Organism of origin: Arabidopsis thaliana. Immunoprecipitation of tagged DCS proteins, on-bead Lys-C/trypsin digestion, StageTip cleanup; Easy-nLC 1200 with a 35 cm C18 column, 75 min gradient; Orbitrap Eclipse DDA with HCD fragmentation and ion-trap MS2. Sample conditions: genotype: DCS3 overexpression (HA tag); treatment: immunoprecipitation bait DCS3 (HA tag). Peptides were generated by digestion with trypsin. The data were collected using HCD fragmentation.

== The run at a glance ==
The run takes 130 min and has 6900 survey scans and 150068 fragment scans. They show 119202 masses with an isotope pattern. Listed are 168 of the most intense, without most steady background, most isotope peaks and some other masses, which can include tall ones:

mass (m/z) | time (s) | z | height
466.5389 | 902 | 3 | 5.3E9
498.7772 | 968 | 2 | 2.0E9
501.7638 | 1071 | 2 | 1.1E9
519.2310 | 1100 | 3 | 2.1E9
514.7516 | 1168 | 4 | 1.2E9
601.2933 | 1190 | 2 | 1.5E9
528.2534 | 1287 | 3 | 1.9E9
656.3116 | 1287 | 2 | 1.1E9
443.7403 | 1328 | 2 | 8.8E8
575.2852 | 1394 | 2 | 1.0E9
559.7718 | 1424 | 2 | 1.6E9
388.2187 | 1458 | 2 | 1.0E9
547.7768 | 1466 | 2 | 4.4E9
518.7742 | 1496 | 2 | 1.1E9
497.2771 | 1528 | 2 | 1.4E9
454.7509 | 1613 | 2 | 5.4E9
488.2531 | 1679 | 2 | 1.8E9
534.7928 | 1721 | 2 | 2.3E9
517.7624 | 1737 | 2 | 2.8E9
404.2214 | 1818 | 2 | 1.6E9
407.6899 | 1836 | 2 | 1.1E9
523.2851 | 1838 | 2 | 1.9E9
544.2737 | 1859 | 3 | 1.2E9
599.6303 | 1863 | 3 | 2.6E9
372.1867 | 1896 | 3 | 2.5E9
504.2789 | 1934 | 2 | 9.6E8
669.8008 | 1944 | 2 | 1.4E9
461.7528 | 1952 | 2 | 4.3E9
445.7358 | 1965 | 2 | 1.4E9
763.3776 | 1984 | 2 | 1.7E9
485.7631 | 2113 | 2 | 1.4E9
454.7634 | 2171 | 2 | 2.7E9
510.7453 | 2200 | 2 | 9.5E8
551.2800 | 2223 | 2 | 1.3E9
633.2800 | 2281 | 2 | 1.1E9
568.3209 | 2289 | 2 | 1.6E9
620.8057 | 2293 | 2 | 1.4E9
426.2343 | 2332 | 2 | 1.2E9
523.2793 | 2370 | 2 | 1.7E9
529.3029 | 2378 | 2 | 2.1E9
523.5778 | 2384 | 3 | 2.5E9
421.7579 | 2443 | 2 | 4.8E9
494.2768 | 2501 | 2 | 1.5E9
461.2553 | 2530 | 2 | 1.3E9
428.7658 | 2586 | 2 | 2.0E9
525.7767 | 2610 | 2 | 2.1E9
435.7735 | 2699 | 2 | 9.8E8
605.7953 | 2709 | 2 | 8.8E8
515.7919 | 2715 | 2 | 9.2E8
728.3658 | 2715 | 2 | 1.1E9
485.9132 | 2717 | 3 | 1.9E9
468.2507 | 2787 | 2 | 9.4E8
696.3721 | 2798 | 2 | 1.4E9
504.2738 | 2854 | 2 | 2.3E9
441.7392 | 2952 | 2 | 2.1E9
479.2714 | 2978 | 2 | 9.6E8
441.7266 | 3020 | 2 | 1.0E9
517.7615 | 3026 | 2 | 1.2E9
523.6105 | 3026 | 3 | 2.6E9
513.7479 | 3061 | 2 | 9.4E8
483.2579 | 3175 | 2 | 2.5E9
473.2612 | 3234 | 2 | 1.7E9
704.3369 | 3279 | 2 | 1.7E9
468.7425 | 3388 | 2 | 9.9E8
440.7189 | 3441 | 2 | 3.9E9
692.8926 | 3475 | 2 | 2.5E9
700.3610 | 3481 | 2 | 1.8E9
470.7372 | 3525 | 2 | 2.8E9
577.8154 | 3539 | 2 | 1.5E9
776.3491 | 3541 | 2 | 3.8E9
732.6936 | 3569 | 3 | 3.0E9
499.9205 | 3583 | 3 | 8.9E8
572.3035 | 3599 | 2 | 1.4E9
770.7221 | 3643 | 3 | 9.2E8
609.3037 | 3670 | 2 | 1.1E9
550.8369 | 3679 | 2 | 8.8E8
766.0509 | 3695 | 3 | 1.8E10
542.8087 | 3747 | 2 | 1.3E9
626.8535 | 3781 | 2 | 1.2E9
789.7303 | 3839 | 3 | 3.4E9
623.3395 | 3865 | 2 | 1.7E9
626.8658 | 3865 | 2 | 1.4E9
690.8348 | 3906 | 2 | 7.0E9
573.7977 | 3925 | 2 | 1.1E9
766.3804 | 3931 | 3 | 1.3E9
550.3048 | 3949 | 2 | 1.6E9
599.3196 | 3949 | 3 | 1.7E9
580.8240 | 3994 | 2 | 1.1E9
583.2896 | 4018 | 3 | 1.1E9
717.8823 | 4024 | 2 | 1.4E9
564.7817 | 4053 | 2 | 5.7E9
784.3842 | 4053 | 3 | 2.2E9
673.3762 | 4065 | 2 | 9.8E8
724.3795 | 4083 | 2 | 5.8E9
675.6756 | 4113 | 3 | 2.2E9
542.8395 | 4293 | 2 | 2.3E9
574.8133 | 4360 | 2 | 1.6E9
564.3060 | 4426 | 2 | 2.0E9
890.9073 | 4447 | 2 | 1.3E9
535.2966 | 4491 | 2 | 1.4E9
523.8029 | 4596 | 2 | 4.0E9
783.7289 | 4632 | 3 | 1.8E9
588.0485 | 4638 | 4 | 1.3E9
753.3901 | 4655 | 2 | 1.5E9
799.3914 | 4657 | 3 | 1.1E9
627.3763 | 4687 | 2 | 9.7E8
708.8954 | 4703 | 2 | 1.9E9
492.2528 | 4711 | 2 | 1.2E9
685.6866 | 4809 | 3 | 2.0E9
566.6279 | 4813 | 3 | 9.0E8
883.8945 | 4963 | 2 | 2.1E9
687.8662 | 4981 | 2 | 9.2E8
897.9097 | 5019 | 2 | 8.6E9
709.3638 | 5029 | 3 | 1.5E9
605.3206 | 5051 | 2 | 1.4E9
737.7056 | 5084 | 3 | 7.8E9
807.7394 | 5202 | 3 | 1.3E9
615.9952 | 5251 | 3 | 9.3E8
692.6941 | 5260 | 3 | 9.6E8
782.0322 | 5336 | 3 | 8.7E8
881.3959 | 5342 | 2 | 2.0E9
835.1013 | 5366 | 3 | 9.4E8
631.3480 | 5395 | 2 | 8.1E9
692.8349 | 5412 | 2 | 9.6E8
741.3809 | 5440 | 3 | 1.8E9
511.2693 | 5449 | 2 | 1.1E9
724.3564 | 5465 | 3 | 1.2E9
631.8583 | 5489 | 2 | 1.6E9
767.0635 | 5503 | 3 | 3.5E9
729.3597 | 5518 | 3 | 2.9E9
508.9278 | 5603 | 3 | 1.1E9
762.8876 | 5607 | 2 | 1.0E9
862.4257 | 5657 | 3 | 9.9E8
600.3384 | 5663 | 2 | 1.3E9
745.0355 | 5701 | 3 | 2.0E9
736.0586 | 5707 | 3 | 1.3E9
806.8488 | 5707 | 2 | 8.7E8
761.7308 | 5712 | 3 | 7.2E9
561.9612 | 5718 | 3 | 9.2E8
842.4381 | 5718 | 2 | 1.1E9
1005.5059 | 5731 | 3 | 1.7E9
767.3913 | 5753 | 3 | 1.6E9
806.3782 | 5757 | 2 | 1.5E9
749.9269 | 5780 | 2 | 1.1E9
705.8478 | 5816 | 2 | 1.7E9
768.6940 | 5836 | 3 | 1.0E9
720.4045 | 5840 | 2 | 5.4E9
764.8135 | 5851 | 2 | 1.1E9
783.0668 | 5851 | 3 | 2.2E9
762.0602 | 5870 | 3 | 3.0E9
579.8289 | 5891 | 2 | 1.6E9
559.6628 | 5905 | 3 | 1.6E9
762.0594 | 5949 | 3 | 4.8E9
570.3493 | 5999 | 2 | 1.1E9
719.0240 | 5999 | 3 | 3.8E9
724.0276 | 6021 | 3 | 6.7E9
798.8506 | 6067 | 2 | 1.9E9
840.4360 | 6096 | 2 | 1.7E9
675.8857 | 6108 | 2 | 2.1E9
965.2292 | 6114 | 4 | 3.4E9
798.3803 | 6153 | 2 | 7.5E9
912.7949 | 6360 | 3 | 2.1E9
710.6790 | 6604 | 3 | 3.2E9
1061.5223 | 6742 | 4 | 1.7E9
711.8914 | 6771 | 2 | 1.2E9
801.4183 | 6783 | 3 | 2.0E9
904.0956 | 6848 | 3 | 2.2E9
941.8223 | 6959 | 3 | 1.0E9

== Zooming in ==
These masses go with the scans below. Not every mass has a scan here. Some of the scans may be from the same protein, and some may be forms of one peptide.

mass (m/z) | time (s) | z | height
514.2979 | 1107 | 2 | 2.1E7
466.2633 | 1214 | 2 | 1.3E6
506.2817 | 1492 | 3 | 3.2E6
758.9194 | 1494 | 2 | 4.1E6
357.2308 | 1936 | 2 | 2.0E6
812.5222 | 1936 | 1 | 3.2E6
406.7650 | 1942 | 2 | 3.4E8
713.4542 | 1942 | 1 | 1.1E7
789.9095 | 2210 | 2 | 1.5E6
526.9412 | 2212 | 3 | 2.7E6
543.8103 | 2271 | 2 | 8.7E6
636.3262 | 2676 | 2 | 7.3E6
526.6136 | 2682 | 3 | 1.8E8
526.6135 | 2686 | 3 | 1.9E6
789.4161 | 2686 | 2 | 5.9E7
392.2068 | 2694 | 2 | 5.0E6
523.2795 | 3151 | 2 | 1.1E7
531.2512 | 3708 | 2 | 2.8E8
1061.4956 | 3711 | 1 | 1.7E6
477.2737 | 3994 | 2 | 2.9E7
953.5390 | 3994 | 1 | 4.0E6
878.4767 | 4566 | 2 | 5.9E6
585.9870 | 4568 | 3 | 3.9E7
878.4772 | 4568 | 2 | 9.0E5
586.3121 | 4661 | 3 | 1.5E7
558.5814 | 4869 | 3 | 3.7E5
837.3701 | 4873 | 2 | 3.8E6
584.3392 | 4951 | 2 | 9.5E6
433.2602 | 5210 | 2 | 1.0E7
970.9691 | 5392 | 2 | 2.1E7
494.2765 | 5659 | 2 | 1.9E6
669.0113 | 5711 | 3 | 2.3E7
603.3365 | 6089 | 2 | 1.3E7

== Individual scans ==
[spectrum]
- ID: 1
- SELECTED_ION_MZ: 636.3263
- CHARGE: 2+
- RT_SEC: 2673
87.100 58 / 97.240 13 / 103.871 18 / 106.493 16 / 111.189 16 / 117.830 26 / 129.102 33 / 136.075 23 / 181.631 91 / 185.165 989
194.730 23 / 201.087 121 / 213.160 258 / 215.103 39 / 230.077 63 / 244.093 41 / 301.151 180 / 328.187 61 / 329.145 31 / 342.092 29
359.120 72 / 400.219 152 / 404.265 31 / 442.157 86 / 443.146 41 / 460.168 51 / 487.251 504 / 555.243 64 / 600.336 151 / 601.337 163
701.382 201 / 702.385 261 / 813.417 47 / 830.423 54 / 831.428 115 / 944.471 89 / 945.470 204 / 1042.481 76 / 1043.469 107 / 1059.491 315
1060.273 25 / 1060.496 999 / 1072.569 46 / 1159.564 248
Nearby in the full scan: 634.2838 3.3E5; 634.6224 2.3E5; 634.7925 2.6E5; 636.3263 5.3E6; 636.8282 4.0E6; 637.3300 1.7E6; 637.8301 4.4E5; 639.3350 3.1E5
Shortlist:
- IVDNETISVD(-18.01)GK - fairly high, 85%
Interpreted peaks:
301.151	y3+
400.219	y4+
487.251	y5+
600.336	y6+
701.382	y7+
830.423	y8+
944.471	y9+
1059.491	y10+
213.160	b2+
328.187	b3+
129.102	y1-H2O+
185.165	a2+
215.103	VD internal
230.077	DN internal
244.093	NE internal
329.145	VDN internal
359.120	DNE internal
460.168	DNET internal

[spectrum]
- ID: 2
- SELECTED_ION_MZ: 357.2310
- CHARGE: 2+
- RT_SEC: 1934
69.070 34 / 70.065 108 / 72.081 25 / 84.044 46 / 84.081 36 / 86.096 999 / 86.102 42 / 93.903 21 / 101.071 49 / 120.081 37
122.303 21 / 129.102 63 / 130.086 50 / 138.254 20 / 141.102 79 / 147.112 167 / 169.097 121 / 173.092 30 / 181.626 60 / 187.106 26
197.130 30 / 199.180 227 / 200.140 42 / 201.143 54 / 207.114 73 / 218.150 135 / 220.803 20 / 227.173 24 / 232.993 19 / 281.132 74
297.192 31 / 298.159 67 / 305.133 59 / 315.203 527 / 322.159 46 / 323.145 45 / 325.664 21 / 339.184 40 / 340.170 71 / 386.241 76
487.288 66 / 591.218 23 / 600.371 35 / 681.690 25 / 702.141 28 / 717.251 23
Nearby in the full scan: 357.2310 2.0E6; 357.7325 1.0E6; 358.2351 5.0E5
Shortlist:
- IITAPAK - high, 99%
Interpreted peaks:
147.112	y1+
218.150	y2+
315.203	y3+
386.241	y4+
487.288	y5+
600.371	y6+
227.173	b2+
129.102	y1-H2O+
130.086	y1-NH3+
200.140	y2-H2O+
297.192	y3-H2O+
199.180	a2+
141.102	AP-CO internal
169.097	AP internal
173.092	TA internal
70.065	Imm-P
84.081	Imm-K-NH3
86.096	Imm-L/I

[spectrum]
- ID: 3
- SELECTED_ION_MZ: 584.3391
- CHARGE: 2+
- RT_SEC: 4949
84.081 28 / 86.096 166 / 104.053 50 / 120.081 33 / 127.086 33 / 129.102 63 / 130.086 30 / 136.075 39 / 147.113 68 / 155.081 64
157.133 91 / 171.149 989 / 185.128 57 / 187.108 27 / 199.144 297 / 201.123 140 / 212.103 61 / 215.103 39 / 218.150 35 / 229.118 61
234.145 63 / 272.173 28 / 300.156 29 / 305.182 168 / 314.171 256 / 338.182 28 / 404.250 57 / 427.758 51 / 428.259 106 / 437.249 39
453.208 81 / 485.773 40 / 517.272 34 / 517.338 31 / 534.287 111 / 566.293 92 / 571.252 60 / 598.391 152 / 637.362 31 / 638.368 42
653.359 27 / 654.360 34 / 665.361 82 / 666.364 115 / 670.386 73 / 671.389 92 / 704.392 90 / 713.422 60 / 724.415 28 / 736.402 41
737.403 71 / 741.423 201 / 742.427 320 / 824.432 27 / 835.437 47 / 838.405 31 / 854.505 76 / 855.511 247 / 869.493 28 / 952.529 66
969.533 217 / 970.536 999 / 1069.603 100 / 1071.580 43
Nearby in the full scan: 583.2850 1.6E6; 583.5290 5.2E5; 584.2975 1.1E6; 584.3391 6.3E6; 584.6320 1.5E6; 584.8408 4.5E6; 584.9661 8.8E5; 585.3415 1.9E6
Shortlist:
- VVDLAH(+15.99)LVASK - fairly high, 90%
Interpreted peaks:
147.113	y1+
234.145	y2+
305.182	y3+
404.250	y4+
517.338	y5+
670.386	y6+
741.423	y7+
854.505	y8+
427.758	y8++
969.533	y9+
199.144	b2+
314.171	b3+
129.102	y1-H2O+
130.086	y1-NH3+
653.359	y6-NH3+
171.149	a2+
300.156	DLA internal
338.182	LAH(+15.99) internal
437.249	AH(+15.99)LV internal
453.208	DLAH(+15.99) internal
84.081	Imm-K-NH3
86.096	Imm-L/I

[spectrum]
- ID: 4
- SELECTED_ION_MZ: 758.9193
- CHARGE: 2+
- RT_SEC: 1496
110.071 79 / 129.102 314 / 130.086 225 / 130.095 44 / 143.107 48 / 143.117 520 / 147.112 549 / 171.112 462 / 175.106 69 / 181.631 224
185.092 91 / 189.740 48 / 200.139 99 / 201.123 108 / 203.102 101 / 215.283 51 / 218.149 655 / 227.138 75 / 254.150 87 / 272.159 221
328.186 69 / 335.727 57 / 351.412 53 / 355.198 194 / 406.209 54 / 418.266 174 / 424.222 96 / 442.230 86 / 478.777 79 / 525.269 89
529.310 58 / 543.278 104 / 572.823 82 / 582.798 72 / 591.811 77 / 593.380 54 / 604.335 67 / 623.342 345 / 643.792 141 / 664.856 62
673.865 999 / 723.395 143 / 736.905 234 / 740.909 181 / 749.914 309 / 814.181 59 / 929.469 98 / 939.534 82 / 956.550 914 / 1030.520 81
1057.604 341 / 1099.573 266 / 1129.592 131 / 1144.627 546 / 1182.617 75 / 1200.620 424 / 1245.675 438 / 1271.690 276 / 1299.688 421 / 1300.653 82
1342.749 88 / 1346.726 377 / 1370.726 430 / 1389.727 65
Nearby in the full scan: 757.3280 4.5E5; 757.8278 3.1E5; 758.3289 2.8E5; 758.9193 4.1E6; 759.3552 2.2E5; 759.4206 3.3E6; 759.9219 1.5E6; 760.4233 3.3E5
Shortlist:
- AVTTSTPVRGETVAK - high, 99%
Interpreted peaks:
147.112	y1+
218.149	y2+
418.266	y4+
604.335	y6+
956.550	y9+
478.777	y9++
1057.604	y10+
1144.627	y11+
572.823	y11++
1245.675	y12+
623.342	y12++
1346.726	y13+
673.865	y13++
723.395	y14++
171.112	b2+
272.159	b3+
1099.573	b11+
1200.620	b12+
1299.688	b13+
1370.726	b14+
129.102	y1-H2O+
130.086	y1-NH3+
200.139	y2-H2O+
201.123	y2-NH3+
939.534	y9-NH3+
664.856	y13-H2O++
254.150	b3-H2O+
355.198	b4-H2O+
442.230	b5-H2O+
543.278	b6-H2O+
1182.617	b12-H2O+
591.811	b12-H2O++
143.117	a2+
1271.690	a13+
749.914	parent-H2O++
175.106	TT-CO internal
185.092	TT-H2O internal
203.102	TT internal

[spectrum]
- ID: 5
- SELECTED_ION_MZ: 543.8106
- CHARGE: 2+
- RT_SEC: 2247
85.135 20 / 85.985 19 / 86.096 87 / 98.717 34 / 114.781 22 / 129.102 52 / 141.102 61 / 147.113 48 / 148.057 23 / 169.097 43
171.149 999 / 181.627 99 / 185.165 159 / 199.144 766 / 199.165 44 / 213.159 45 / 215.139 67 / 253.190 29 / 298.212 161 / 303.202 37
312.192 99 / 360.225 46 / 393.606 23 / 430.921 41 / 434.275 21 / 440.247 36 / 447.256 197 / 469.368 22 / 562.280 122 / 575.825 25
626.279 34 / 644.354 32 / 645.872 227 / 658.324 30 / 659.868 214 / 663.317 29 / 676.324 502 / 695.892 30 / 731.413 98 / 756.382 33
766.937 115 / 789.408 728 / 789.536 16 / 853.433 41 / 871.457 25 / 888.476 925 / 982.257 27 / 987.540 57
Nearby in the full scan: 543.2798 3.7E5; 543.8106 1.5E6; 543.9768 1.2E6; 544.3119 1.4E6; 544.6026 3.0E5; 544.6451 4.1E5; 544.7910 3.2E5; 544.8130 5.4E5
Shortlist:
- VVVLNDSGGVK - high, 99%
Interpreted peaks:
147.113	y1+
303.202	y3+
360.225	y4+
447.256	y5+
562.280	y6+
676.324	y7+
789.408	y8+
888.476	y9+
987.540	y10+
199.144	b2+
298.212	b3+
129.102	y1-H2O+
871.457	y9-NH3+
171.149	a2+
185.165	VL-CO internal
213.159	VL internal
86.096	Imm-L/I

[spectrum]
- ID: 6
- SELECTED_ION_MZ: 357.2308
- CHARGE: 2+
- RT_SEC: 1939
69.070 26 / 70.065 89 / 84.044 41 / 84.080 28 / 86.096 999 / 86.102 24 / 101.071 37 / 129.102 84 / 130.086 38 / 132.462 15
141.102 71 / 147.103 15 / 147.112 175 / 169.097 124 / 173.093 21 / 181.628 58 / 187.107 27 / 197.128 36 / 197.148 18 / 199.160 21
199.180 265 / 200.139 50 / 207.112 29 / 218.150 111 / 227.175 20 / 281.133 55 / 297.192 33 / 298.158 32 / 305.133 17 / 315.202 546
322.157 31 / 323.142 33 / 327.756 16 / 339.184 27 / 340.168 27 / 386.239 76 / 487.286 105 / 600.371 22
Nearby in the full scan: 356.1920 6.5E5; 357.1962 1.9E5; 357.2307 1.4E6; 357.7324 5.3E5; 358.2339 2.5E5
The same precursor as scan 2 and at about the same time. The peaks in common include scan 2's b2+, y1+, y2+, y3+, y4+, y5+ and y6+.
Shortlist:
- IITAPAK - high, 99%
Interpreted peaks:
147.112	y1+
218.150	y2+
315.202	y3+
386.239	y4+
487.286	y5+
600.371	y6+
227.175	b2+
129.102	y1-H2O+
130.086	y1-NH3+
200.139	y2-H2O+
297.192	y3-H2O+
199.180	a2+
141.102	AP-CO internal
169.097	AP internal
173.093	TA internal
70.065	Imm-P
84.080	Imm-K-NH3
86.096	Imm-L/I

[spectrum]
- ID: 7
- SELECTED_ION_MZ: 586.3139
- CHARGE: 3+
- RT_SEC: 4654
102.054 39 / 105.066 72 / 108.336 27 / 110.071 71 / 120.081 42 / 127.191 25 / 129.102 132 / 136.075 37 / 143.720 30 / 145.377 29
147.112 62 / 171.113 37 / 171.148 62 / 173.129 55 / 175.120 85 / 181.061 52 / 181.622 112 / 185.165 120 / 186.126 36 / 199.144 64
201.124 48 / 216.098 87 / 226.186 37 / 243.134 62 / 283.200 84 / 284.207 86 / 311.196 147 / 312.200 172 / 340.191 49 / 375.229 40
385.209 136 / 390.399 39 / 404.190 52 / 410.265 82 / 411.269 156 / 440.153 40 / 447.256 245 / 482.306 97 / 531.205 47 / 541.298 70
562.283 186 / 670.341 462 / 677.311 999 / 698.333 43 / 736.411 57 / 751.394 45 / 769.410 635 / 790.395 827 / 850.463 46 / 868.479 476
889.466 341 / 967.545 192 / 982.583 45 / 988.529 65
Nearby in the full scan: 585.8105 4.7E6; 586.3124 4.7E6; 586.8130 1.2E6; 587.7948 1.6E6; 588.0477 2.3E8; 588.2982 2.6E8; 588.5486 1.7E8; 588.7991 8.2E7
Compared with scan 5, the neutral mass is about 670.31 Da heavier. Recurring here: that scan's y1+, y5+ and y6+.
Shortlist:
- KDSPLEVVVLN(+0.98)DSGGVK - high, 99%
Interpreted peaks:
147.112	y1+
447.256	y5+
562.283	y6+
677.311	y7+
790.395	y8+
889.466	y9+
988.529	y10+
541.298	b5+
670.341	b6+
769.410	b7+
385.209	b7++
868.479	b8+
967.545	b9+
129.102	y1-H2O+
751.394	b7-H2O+
850.463	b8-H2O+
171.148	VV-CO internal
199.144	VV internal
243.134	LE internal
102.054	Imm-E

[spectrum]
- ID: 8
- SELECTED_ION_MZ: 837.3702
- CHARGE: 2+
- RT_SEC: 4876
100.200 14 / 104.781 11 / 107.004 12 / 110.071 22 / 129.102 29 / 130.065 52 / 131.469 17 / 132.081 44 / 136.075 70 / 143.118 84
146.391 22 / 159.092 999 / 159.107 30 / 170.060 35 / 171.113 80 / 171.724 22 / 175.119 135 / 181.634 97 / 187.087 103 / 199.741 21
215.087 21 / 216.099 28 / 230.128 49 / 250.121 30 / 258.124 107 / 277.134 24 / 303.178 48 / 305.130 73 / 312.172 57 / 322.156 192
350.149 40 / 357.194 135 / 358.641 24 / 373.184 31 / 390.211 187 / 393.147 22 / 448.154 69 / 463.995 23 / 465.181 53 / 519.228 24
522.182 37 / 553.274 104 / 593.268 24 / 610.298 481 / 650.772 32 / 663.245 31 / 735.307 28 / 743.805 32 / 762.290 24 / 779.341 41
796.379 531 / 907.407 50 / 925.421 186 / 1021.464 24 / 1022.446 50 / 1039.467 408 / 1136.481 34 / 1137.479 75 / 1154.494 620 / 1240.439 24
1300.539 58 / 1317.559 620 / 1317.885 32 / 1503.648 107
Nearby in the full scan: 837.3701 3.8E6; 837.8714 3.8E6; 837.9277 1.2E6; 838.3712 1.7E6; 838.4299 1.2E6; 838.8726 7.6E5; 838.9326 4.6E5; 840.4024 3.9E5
Shortlist:
- VAWYDNEWGYSQR - high, 99%
Interpreted peaks:
175.119	y1+
303.178	y2+
390.211	y3+
553.274	y4+
610.298	y5+
796.379	y6+
925.421	y7+
1039.467	y8+
1154.494	y9+
1317.559	y10+
1503.648	y11+
171.113	b2+
357.194	b3+
373.184	y3-NH3+
593.268	y5-NH3+
907.407	y7-H2O+
1021.464	y8-H2O+
1022.446	y8-NH3+
1136.481	y9-H2O+
1137.479	y9-NH3+
1300.539	y10-NH3+
650.772	y10-NH3++
743.805	y11-NH3++
143.118	a2+
216.099	SQ internal
230.128	AW-CO internal
258.124	AW internal
322.156	WY-CO internal
350.149	WY internal
465.181	WYD internal
522.182	YDNE internal
136.075	Imm-Y
159.092	Imm-W

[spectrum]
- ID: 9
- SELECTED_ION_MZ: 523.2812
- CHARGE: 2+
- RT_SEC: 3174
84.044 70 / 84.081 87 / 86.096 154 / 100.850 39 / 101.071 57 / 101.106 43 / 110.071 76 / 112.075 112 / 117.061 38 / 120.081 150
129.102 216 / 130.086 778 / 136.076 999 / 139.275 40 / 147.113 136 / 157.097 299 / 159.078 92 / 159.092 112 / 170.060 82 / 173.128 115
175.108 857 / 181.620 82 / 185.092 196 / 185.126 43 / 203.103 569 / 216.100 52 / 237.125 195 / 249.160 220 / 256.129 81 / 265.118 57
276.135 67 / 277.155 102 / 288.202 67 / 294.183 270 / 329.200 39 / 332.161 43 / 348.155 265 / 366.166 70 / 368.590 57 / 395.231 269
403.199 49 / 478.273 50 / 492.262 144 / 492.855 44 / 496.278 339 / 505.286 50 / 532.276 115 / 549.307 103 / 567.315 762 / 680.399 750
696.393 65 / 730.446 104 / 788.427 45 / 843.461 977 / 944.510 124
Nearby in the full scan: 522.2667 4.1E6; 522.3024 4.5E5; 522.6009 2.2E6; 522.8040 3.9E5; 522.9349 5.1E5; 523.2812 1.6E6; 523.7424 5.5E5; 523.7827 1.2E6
Shortlist:
- TTYLATTFK - high, 99%
Interpreted peaks:
147.113	y1+
294.183	y2+
395.231	y3+
496.278	y4+
567.315	y5+
680.399	y6+
843.461	y7+
944.510	y8+
203.103	b2+
366.166	b3+
129.102	y1-H2O+
130.086	y1-NH3+
277.155	y2-NH3+
549.307	y5-H2O+
185.092	b2-H2O+
348.155	b3-H2O+
532.276	b5-H2O+
175.108	a2+
237.125	TY-CO internal
265.118	TY internal
84.081	Imm-K-NH3
86.096	Imm-L/I
101.106	Imm-K
120.081	Imm-F
136.076	Imm-Y

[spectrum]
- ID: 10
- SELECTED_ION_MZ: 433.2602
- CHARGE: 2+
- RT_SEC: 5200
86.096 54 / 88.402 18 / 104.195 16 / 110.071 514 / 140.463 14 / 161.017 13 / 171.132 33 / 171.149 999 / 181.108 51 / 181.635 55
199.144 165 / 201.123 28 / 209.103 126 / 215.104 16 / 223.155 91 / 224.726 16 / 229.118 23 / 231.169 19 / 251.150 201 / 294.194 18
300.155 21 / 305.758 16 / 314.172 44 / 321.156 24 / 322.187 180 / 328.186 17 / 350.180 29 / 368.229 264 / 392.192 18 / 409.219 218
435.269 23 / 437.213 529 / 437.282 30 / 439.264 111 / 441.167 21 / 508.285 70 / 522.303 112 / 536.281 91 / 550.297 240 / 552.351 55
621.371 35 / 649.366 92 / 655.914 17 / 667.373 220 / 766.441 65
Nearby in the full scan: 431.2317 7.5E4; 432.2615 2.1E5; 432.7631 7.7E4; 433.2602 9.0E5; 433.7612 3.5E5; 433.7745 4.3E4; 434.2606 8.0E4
Compared with scan 3, the neutral mass is about 302.16 Da lighter. Recurring here: that scan's b2+ and b3+. Shifted by that mass: scan 3's y6+ to 368.229 (y3+ here), y7+ to 439.264 (y4+ here), y8+ to 552.351 (y5+ here), y9+ to 667.373 (y6+ here).
Shortlist:
- VVDLAHLV - fairly high, 90%
- VVDIAHLV - very low, 10%
Interpreted peaks (best match):
231.169	y2+
368.229	y3+
439.264	y4+
552.351	y5+
667.373	y6+
766.441	y7+
199.144	b2+
314.172	b3+
649.366	y6-H2O+
171.149	a2+
181.108	AH-CO internal
201.123	DL-CO internal
209.103	AH internal
215.104	VD internal
223.155	HL-CO internal
229.118	DL internal
251.150	HL internal
300.155	DLA internal
322.187	LAH internal
328.186	VDL internal
435.269	LAHL internal
437.213	DLAH internal
86.096	Imm-L/I
110.071	Imm-H

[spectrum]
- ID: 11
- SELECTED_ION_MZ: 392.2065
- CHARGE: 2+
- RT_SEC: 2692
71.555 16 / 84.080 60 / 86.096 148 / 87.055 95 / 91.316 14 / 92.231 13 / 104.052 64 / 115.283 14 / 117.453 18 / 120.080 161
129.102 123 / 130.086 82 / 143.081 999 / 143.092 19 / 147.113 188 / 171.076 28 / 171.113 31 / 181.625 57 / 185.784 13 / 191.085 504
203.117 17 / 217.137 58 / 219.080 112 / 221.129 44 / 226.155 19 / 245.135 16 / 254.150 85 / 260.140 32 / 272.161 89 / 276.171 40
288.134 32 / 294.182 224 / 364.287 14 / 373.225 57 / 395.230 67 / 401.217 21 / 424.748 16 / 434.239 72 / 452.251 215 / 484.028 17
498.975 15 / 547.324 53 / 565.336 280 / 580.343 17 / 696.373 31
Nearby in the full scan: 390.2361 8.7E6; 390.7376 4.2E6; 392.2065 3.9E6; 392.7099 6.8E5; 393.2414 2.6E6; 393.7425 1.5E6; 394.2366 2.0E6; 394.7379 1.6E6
Shortlist:
- SMLGTFK - high, 99%
Interpreted peaks:
147.113	y1+
294.182	y2+
395.230	y3+
452.251	y4+
565.336	y5+
696.373	y6+
219.080	b2+
129.102	y1-H2O+
130.086	y1-NH3+
276.171	y2-H2O+
434.239	y4-H2O+
547.324	y5-H2O+
191.085	a2+
171.113	LG internal
254.150	LGT-H2O internal
272.161	LGT internal
84.080	Imm-K-NH3
86.096	Imm-L/I
104.052	Imm-M
120.080	Imm-F

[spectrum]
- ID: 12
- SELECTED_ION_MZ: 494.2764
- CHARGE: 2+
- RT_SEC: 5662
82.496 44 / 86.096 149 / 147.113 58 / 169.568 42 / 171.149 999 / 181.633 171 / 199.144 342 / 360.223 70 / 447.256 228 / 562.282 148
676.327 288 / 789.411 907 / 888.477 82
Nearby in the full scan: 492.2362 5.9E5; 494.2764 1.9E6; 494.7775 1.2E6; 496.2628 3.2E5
Relative to scan 5, this peptide measures about 99.07 Da lighter. Shared peaks include that scan's b2+, y1+, y4+, y5+, y6+, y7+, y8+ and y9+.
Shortlist:
- VVLNDSGGVK - high, 99%
Interpreted peaks:
147.113	y1+
360.223	y4+
447.256	y5+
562.282	y6+
676.327	y7+
789.411	y8+
888.477	y9+
199.144	b2+
171.149	a2+
86.096	Imm-L/I

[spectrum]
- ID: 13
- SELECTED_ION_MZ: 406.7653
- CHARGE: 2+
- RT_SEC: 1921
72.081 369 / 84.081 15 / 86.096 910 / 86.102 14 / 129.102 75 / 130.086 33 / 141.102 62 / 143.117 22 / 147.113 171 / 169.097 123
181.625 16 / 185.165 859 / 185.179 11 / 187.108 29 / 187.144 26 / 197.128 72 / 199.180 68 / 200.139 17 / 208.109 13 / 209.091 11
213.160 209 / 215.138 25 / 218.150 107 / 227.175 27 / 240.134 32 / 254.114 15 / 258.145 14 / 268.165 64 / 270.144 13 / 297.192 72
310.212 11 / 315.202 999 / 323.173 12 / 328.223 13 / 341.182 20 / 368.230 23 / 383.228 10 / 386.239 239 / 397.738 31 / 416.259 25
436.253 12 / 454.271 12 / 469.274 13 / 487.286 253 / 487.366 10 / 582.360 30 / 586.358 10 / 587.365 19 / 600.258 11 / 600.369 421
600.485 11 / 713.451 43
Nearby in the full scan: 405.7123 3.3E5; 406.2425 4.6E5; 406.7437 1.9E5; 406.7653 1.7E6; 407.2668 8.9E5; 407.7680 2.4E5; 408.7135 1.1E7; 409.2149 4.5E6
Against scan 2, the neutral mass is about 99.07 Da heavier. The peaks in common include that scan's y1+, y2+, y3+, y4+, y5+ and y6+.
Shortlist:
- VIITAPAK - high, 99%
Interpreted peaks:
147.113	y1+
218.150	y2+
315.202	y3+
386.239	y4+
487.286	y5+
600.369	y6+
713.451	y7+
213.160	b2+
129.102	y1-H2O+
130.086	y1-NH3+
200.139	y2-H2O+
297.192	y3-H2O+
368.230	y4-H2O+
469.274	y5-H2O+
582.360	y6-H2O+
185.165	a2+
141.102	AP-CO internal
169.097	AP internal
187.144	IT-CO internal
197.128	IT-H2O internal
199.180	II-CO internal
215.138	IT internal
227.175	II internal
240.134	APA internal
270.144	TAP internal
310.212	IIT-H2O internal
328.223	IIT internal
341.182	TAPA internal
383.228	ITAP internal
72.081	Imm-V
84.081	Imm-K-NH3
86.096	Imm-L/I

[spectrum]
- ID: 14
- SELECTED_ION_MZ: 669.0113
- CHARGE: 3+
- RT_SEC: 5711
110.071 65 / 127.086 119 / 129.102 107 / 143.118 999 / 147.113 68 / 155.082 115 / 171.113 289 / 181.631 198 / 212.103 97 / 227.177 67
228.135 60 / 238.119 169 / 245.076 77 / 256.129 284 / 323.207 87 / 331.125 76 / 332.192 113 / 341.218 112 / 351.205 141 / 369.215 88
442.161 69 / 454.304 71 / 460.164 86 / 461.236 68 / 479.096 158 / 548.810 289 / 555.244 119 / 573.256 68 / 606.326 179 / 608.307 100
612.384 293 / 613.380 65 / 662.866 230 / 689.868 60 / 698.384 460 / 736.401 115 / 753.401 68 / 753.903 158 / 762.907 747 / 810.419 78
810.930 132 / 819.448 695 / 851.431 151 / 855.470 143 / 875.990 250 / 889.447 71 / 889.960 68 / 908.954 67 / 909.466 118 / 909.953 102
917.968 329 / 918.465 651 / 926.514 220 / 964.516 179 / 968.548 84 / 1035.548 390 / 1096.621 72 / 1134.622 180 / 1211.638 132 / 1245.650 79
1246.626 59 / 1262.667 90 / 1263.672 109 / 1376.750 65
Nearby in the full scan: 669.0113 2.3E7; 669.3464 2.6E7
Shortlist:
- AVGGTDELQVAIDKFEGQK - high, 99%
Interpreted peaks:
147.113	y1+
332.192	y3+
461.236	y4+
608.307	y5+
736.401	y6+
851.431	y7+
964.516	y8+
1035.548	y9+
1134.622	y10+
1262.667	y11+
810.419	y14++
889.447	y16++
917.968	y17++
171.113	b2+
228.135	b3+
129.102	y1-H2O+
1245.650	y11-NH3+
908.954	y17-H2O++
909.466	y17-NH3++
143.118	a2+
331.125	GGTD internal
341.218	LQV internal
918.465	y17++ M+1
1263.672	y11+ M+1

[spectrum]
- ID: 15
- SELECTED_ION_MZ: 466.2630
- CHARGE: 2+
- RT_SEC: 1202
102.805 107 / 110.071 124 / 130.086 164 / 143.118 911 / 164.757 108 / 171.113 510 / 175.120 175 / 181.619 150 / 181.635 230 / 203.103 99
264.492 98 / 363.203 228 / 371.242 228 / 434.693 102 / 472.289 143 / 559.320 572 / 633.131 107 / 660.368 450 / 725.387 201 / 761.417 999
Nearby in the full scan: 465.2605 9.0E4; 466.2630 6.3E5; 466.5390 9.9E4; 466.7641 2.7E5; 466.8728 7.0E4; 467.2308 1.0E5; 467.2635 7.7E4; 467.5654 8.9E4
Against scan 4, the neutral mass is about 585.31 Da lighter. The peaks in common include scan 4's b2+. Moved by the same mass: scan 4's y9+ to 371.242 (y3+ here), y10+ to 472.289 (y4+ here), y11+ to 559.320 (y5+ here), y12+ to 660.368 (y6+ here), y13+ to 761.417 (y7+ here).
Shortlist:
- AVTTSTPVR - high, 99%
Interpreted peaks:
175.120	y1+
371.242	y3+
472.289	y4+
559.320	y5+
660.368	y6+
761.417	y7+
171.113	b2+
143.118	a2+
203.103	TT internal

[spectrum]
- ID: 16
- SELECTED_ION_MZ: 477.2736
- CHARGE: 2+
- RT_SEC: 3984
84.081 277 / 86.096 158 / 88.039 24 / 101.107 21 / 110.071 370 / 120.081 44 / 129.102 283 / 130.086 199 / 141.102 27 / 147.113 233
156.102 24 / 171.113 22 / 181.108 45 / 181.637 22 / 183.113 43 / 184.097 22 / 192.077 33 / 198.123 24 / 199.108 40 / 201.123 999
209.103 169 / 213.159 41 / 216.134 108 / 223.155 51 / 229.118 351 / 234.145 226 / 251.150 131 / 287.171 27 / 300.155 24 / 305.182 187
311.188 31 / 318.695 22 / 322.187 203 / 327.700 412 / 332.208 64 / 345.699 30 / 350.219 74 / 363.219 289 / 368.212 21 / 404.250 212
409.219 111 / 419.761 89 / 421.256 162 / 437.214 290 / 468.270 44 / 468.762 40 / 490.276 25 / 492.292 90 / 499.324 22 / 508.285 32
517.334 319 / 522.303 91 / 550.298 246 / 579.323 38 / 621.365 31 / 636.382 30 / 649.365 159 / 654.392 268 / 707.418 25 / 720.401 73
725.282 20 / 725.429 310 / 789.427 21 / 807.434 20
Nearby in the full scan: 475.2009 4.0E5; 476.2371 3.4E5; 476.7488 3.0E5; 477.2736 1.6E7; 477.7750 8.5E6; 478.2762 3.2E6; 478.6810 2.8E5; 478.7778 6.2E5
Against scan 3, this peptide measures about 214.13 Da lighter. The peaks in common include that scan's y1+, y2+, y3+, y4+ and y5+.
Shortlist:
- DLAHLVASK - high, 99%
Interpreted peaks:
147.113	y1+
234.145	y2+
305.182	y3+
404.250	y4+
517.334	y5+
654.392	y6+
327.700	y6++
725.429	y7+
363.219	y7++
419.761	y8++
229.118	b2+
300.155	b3+
437.214	b4+
550.298	b5+
649.365	b6+
720.401	b7+
807.434	b8+
129.102	y1-H2O+
130.086	y1-NH3+
216.134	y2-H2O+
287.171	y3-H2O+
499.324	y5-H2O+
636.382	y6-H2O+
318.695	y6-H2O++
707.418	y7-H2O+
789.427	b8-H2O+
88.039	a1+
201.123	a2+
409.219	a4+
522.303	a5+
468.270	parent-H2O++
468.762	parent-NH3++
171.113	VA internal
181.108	AH-CO internal
209.103	AH internal
213.159	LV internal
223.155	HL-CO internal
251.150	HL internal
322.187	LAH internal
350.219	HLV internal
421.256	AHLV internal
84.081	Imm-K-NH3
86.096	Imm-L/I
101.107	Imm-K
110.071	Imm-H

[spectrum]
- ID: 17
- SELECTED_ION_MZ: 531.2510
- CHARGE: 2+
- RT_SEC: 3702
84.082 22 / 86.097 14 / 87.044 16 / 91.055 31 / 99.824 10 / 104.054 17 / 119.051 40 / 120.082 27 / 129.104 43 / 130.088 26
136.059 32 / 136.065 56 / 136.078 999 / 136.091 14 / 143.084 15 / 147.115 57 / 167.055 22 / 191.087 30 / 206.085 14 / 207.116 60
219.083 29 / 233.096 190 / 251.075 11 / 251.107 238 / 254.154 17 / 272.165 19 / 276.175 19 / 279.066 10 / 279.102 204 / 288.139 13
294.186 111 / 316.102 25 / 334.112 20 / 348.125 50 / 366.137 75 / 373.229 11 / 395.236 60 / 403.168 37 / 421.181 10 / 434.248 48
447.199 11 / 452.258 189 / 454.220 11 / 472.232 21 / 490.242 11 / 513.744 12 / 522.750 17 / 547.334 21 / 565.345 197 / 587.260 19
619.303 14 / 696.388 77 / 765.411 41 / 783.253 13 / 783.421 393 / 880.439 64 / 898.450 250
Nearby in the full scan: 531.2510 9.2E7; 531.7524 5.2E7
Relative to scan 11, this peptide measures about 278.09 Da heavier. The peaks in common include that scan's y1+, y2+, y3+, y4+, y5+ and y6+.
Shortlist:
- YDSMLGTFK - high, 99%
Interpreted peaks:
147.115	y1+
294.186	y2+
395.236	y3+
452.258	y4+
565.345	y5+
696.388	y6+
783.421	y7+
898.450	y8+
279.102	b2+
366.137	b3+
129.104	y1-H2O+
130.088	y1-NH3+
276.175	y2-H2O+
434.248	y4-H2O+
547.334	y5-H2O+
765.411	y7-H2O+
880.439	y8-H2O+
348.125	b3-H2O+
251.107	a2+
522.750	parent-NH3++
191.087	SM-CO internal
219.083	SM internal
254.154	LGT-H2O internal
272.165	LGT internal
316.102	DSM-H2O internal
334.112	DSM internal
447.199	DSML internal
84.082	Imm-K-NH3
86.097	Imm-L/I
104.054	Imm-M
120.082	Imm-F
136.078	Imm-Y

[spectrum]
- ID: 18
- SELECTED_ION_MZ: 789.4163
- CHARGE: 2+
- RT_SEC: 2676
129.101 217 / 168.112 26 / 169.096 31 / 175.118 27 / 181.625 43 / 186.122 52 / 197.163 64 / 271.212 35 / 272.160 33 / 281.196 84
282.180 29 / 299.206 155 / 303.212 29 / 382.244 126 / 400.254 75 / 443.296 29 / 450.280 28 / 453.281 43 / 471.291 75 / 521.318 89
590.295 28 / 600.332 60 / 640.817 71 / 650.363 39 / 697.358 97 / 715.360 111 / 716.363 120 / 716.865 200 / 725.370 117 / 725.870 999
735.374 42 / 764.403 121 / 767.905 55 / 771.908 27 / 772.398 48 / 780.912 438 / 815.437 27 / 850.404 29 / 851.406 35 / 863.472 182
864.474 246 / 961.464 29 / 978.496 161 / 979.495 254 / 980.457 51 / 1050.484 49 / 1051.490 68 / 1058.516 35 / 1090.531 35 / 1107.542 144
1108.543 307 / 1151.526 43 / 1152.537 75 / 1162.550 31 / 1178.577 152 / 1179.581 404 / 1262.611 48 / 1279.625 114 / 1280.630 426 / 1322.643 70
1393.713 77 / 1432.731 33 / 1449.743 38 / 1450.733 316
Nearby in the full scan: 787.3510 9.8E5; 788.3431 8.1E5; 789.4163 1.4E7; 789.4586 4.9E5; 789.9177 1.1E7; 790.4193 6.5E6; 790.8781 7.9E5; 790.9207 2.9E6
Shortlist:
- KGLTAEDVNEAFRK - high, 99%
Interpreted peaks:
303.212	y2+
450.280	y3+
521.318	y4+
650.363	y5+
764.403	y6+
863.472	y7+
978.496	y8+
1107.542	y9+
1178.577	y10+
1279.625	y11+
725.370	y13++
186.122	b2+
299.206	b3+
400.254	b4+
471.291	b5+
600.332	b6+
715.360	b7+
716.363	b13++
129.101	y1-H2O+
961.464	y8-NH3+
168.112	b2-H2O+
169.096	b2-NH3+
281.196	b3-H2O+
282.180	b3-NH3+
382.244	b4-H2O+
453.281	b5-H2O+
271.212	a3+
443.296	a5+
272.160	GLT internal
716.865	b13++ M+1

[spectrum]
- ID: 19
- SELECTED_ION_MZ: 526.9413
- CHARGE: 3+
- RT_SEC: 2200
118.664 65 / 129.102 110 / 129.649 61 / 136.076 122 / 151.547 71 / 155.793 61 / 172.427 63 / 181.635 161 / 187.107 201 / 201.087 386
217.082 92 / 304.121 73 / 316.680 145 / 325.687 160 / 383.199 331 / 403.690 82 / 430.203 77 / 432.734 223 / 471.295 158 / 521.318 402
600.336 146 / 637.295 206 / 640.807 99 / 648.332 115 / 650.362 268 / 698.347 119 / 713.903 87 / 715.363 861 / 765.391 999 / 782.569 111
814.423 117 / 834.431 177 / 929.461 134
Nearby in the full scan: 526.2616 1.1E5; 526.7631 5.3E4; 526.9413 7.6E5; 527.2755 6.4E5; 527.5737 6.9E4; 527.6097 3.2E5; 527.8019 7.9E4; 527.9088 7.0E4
Compared with scan 18, the neutral mass is about 0.98 Da heavier. The peaks in common include that scan's b5+, b6+, b7+, y4+ and y5+. Shifted by that mass: scan 18's y6+ to 765.391.
Shortlist:
- KGLTAEDVN(+0.98)EAFRK - high, 99%
Interpreted peaks:
521.318	y4+
650.362	y5+
325.687	y5++
765.391	y6+
383.199	y6++
432.734	y7++
640.807	y11++
471.295	b5+
600.336	b6+
715.363	b7+
814.423	b8+
929.461	b9+
129.102	y1-H2O+
316.680	y5-H2O++
698.347	b7-NH3+
201.087	AE internal

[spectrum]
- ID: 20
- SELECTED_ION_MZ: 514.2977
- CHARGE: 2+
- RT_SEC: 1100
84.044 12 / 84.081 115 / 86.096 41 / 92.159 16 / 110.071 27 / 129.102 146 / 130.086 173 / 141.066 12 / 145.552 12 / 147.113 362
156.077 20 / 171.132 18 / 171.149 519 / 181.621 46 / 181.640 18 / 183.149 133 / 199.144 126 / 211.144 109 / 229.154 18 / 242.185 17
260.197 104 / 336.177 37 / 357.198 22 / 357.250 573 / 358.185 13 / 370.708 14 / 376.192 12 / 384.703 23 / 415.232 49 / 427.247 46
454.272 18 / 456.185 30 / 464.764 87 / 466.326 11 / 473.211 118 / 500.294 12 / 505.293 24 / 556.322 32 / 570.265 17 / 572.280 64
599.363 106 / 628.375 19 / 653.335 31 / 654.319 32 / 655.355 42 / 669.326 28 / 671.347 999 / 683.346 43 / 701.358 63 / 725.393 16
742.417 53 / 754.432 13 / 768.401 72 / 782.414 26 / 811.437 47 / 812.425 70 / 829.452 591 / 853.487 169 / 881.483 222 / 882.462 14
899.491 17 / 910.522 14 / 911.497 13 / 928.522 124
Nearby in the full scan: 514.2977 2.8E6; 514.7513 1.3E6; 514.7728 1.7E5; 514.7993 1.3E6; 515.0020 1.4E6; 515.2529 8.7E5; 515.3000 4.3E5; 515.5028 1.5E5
Shortlist:
- VVSNRDPLK - high, 99%
Interpreted peaks:
147.113	y1+
260.197	y2+
357.250	y3+
628.375	y5+
742.417	y6+
829.452	y7+
415.232	y7++
928.522	y8+
464.764	y8++
199.144	b2+
556.322	b5+
671.347	b6+
336.177	b6++
768.401	b7+
384.703	b7++
881.483	b8+
129.102	y1-H2O+
130.086	y1-NH3+
242.185	y2-H2O+
725.393	y6-NH3+
811.437	y7-H2O+
812.425	y7-NH3+
911.497	y8-NH3+
653.335	b6-H2O+
654.319	b6-NH3+
376.192	b7-NH3++
171.149	a2+
853.487	a8+
505.293	parent-H2O++
183.149	PL-CO internal
211.144	PL internal
358.185	SNR internal
473.211	SNRD internal
84.081	Imm-K-NH3
86.096	Imm-L/I

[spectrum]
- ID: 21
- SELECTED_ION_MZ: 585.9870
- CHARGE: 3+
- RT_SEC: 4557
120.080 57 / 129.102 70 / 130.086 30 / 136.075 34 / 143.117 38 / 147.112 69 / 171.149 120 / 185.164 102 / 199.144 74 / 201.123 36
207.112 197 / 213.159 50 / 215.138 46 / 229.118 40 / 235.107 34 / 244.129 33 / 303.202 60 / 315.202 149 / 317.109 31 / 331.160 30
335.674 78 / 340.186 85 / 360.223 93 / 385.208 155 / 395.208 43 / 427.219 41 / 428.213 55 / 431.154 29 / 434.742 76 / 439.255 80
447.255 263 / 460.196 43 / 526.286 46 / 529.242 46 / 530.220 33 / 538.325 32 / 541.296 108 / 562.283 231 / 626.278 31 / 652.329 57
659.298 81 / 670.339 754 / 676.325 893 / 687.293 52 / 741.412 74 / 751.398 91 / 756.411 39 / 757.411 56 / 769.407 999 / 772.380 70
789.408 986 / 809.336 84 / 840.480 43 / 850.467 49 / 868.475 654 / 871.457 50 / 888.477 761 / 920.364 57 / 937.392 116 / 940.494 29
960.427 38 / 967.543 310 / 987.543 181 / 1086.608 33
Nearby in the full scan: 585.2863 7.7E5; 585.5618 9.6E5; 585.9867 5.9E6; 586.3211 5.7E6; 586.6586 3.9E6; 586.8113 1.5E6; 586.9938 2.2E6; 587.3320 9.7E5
Relative to scan 7, this peptide measures about 0.98 Da lighter. The peaks in common include that scan's b6+, b7+, b7++, b8+, b9+, y1+, y5+ and y6+. Shifted by that mass: scan 7's y7+ to 676.325, y8+ to 789.408, y9+ to 888.477, y10+ to 987.543.
Shortlist:
- KDSPLEVVVLNDSGGVK - high, 99%
Interpreted peaks:
147.112	y1+
303.202	y3+
360.223	y4+
447.255	y5+
562.283	y6+
676.325	y7+
789.408	y8+
395.208	y8++
888.477	y9+
987.543	y10+
1086.608	y11+
244.129	b2+
331.160	b3+
428.213	b4+
541.296	b5+
670.339	b6+
335.674	b6++
769.407	b7+
385.208	b7++
868.475	b8+
434.742	b8++
967.543	b9+
129.102	y1-H2O+
130.086	y1-NH3+
659.298	y7-NH3+
772.380	y8-NH3+
871.457	y9-NH3+
652.329	b6-H2O+
751.398	b7-H2O+
850.467	b8-H2O+
741.412	a7+
840.480	a8+
171.149	VV-CO internal
185.164	VL-CO internal
199.144	VV internal
201.123	EV-CO internal
213.159	VL internal
229.118	EV internal
317.109	NDS internal
340.186	PLE internal
427.219	SPLE internal
439.255	PLEV internal
538.325	PLEVV internal

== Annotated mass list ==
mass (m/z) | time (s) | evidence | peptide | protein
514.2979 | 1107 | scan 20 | VVSNRDPLK | GAPB
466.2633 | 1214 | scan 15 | AVTTSTPVR | GAPB
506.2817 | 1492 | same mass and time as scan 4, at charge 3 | AVTTSTPVRGETVAK | GAPB
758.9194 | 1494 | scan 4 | AVTTSTPVRGETVAK | GAPB
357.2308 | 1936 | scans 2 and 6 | IITAPAK | GAPB
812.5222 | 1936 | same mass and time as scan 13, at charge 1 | VIITAPAK | GAPB
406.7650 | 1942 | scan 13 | VIITAPAK | GAPB
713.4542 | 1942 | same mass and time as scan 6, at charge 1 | IITAPAK | GAPB
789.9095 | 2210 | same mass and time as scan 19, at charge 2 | KGLTAEDVN(+0.98)EAFRK | GAPB
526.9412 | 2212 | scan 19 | KGLTAEDVN(+0.98)EAFRK | GAPB
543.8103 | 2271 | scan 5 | VVVLNDSGGVK | GAPB
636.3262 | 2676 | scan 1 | IVDNETISVD(-18.01)GK | GAPB
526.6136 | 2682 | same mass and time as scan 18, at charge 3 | KGLTAEDVNEAFRK | GAPB
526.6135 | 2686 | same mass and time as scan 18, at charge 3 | KGLTAEDVNEAFRK | GAPB
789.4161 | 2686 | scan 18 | KGLTAEDVNEAFRK | GAPB
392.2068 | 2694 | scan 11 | SMLGTFK | GAPB
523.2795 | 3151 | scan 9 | TTYLATTFK | VTE6
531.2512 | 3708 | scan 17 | YDSMLGTFK | GAPB
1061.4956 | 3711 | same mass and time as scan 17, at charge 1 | YDSMLGTFK | GAPB
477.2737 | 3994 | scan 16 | DLAHLVASK | GAPB
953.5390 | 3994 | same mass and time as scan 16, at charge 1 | DLAHLVASK | GAPB
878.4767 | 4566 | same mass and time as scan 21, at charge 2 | KDSPLEVVVLNDSGGVK | GAPB
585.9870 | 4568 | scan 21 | KDSPLEVVVLNDSGGVK | GAPB
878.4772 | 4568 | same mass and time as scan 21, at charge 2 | KDSPLEVVVLNDSGGVK | GAPB
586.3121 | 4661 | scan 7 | KDSPLEVVVLN(+0.98)DSGGVK | GAPB
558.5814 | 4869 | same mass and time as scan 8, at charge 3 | VAWYDNEWGYSQR | GAPB
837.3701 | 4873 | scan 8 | VAWYDNEWGYSQR | GAPB
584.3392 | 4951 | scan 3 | VVDLAH(+15.99)LVASK | GAPB
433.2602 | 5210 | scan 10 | VVDLAHLV | GAPB (or a close relative)
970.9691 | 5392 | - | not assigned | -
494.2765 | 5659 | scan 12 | VVLNDSGGVK | GAPB
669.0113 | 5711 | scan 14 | AVGGTDELQVAIDKFEGQK | Cytochrome oxidase assembly protein (A0A1P8AZ61)
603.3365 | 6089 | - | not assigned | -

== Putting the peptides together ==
- Scans 1, 2, 3, 4, 5, 6, 7, 8, 10, 11, 12, 13, 15, 16, 17, 18, 19, 20 and 21: 16 peptides of Glyceraldehyde-3-phosphate dehydrogenase GAPB, chloroplastic (GAPB, P25857). These scans cover residues 67-81, 104-120, 128-136, 141-152, 156-164, 199-206, 334-347 and 394-417 of its 447 residues. 1 of the peptides could also come from a close relative.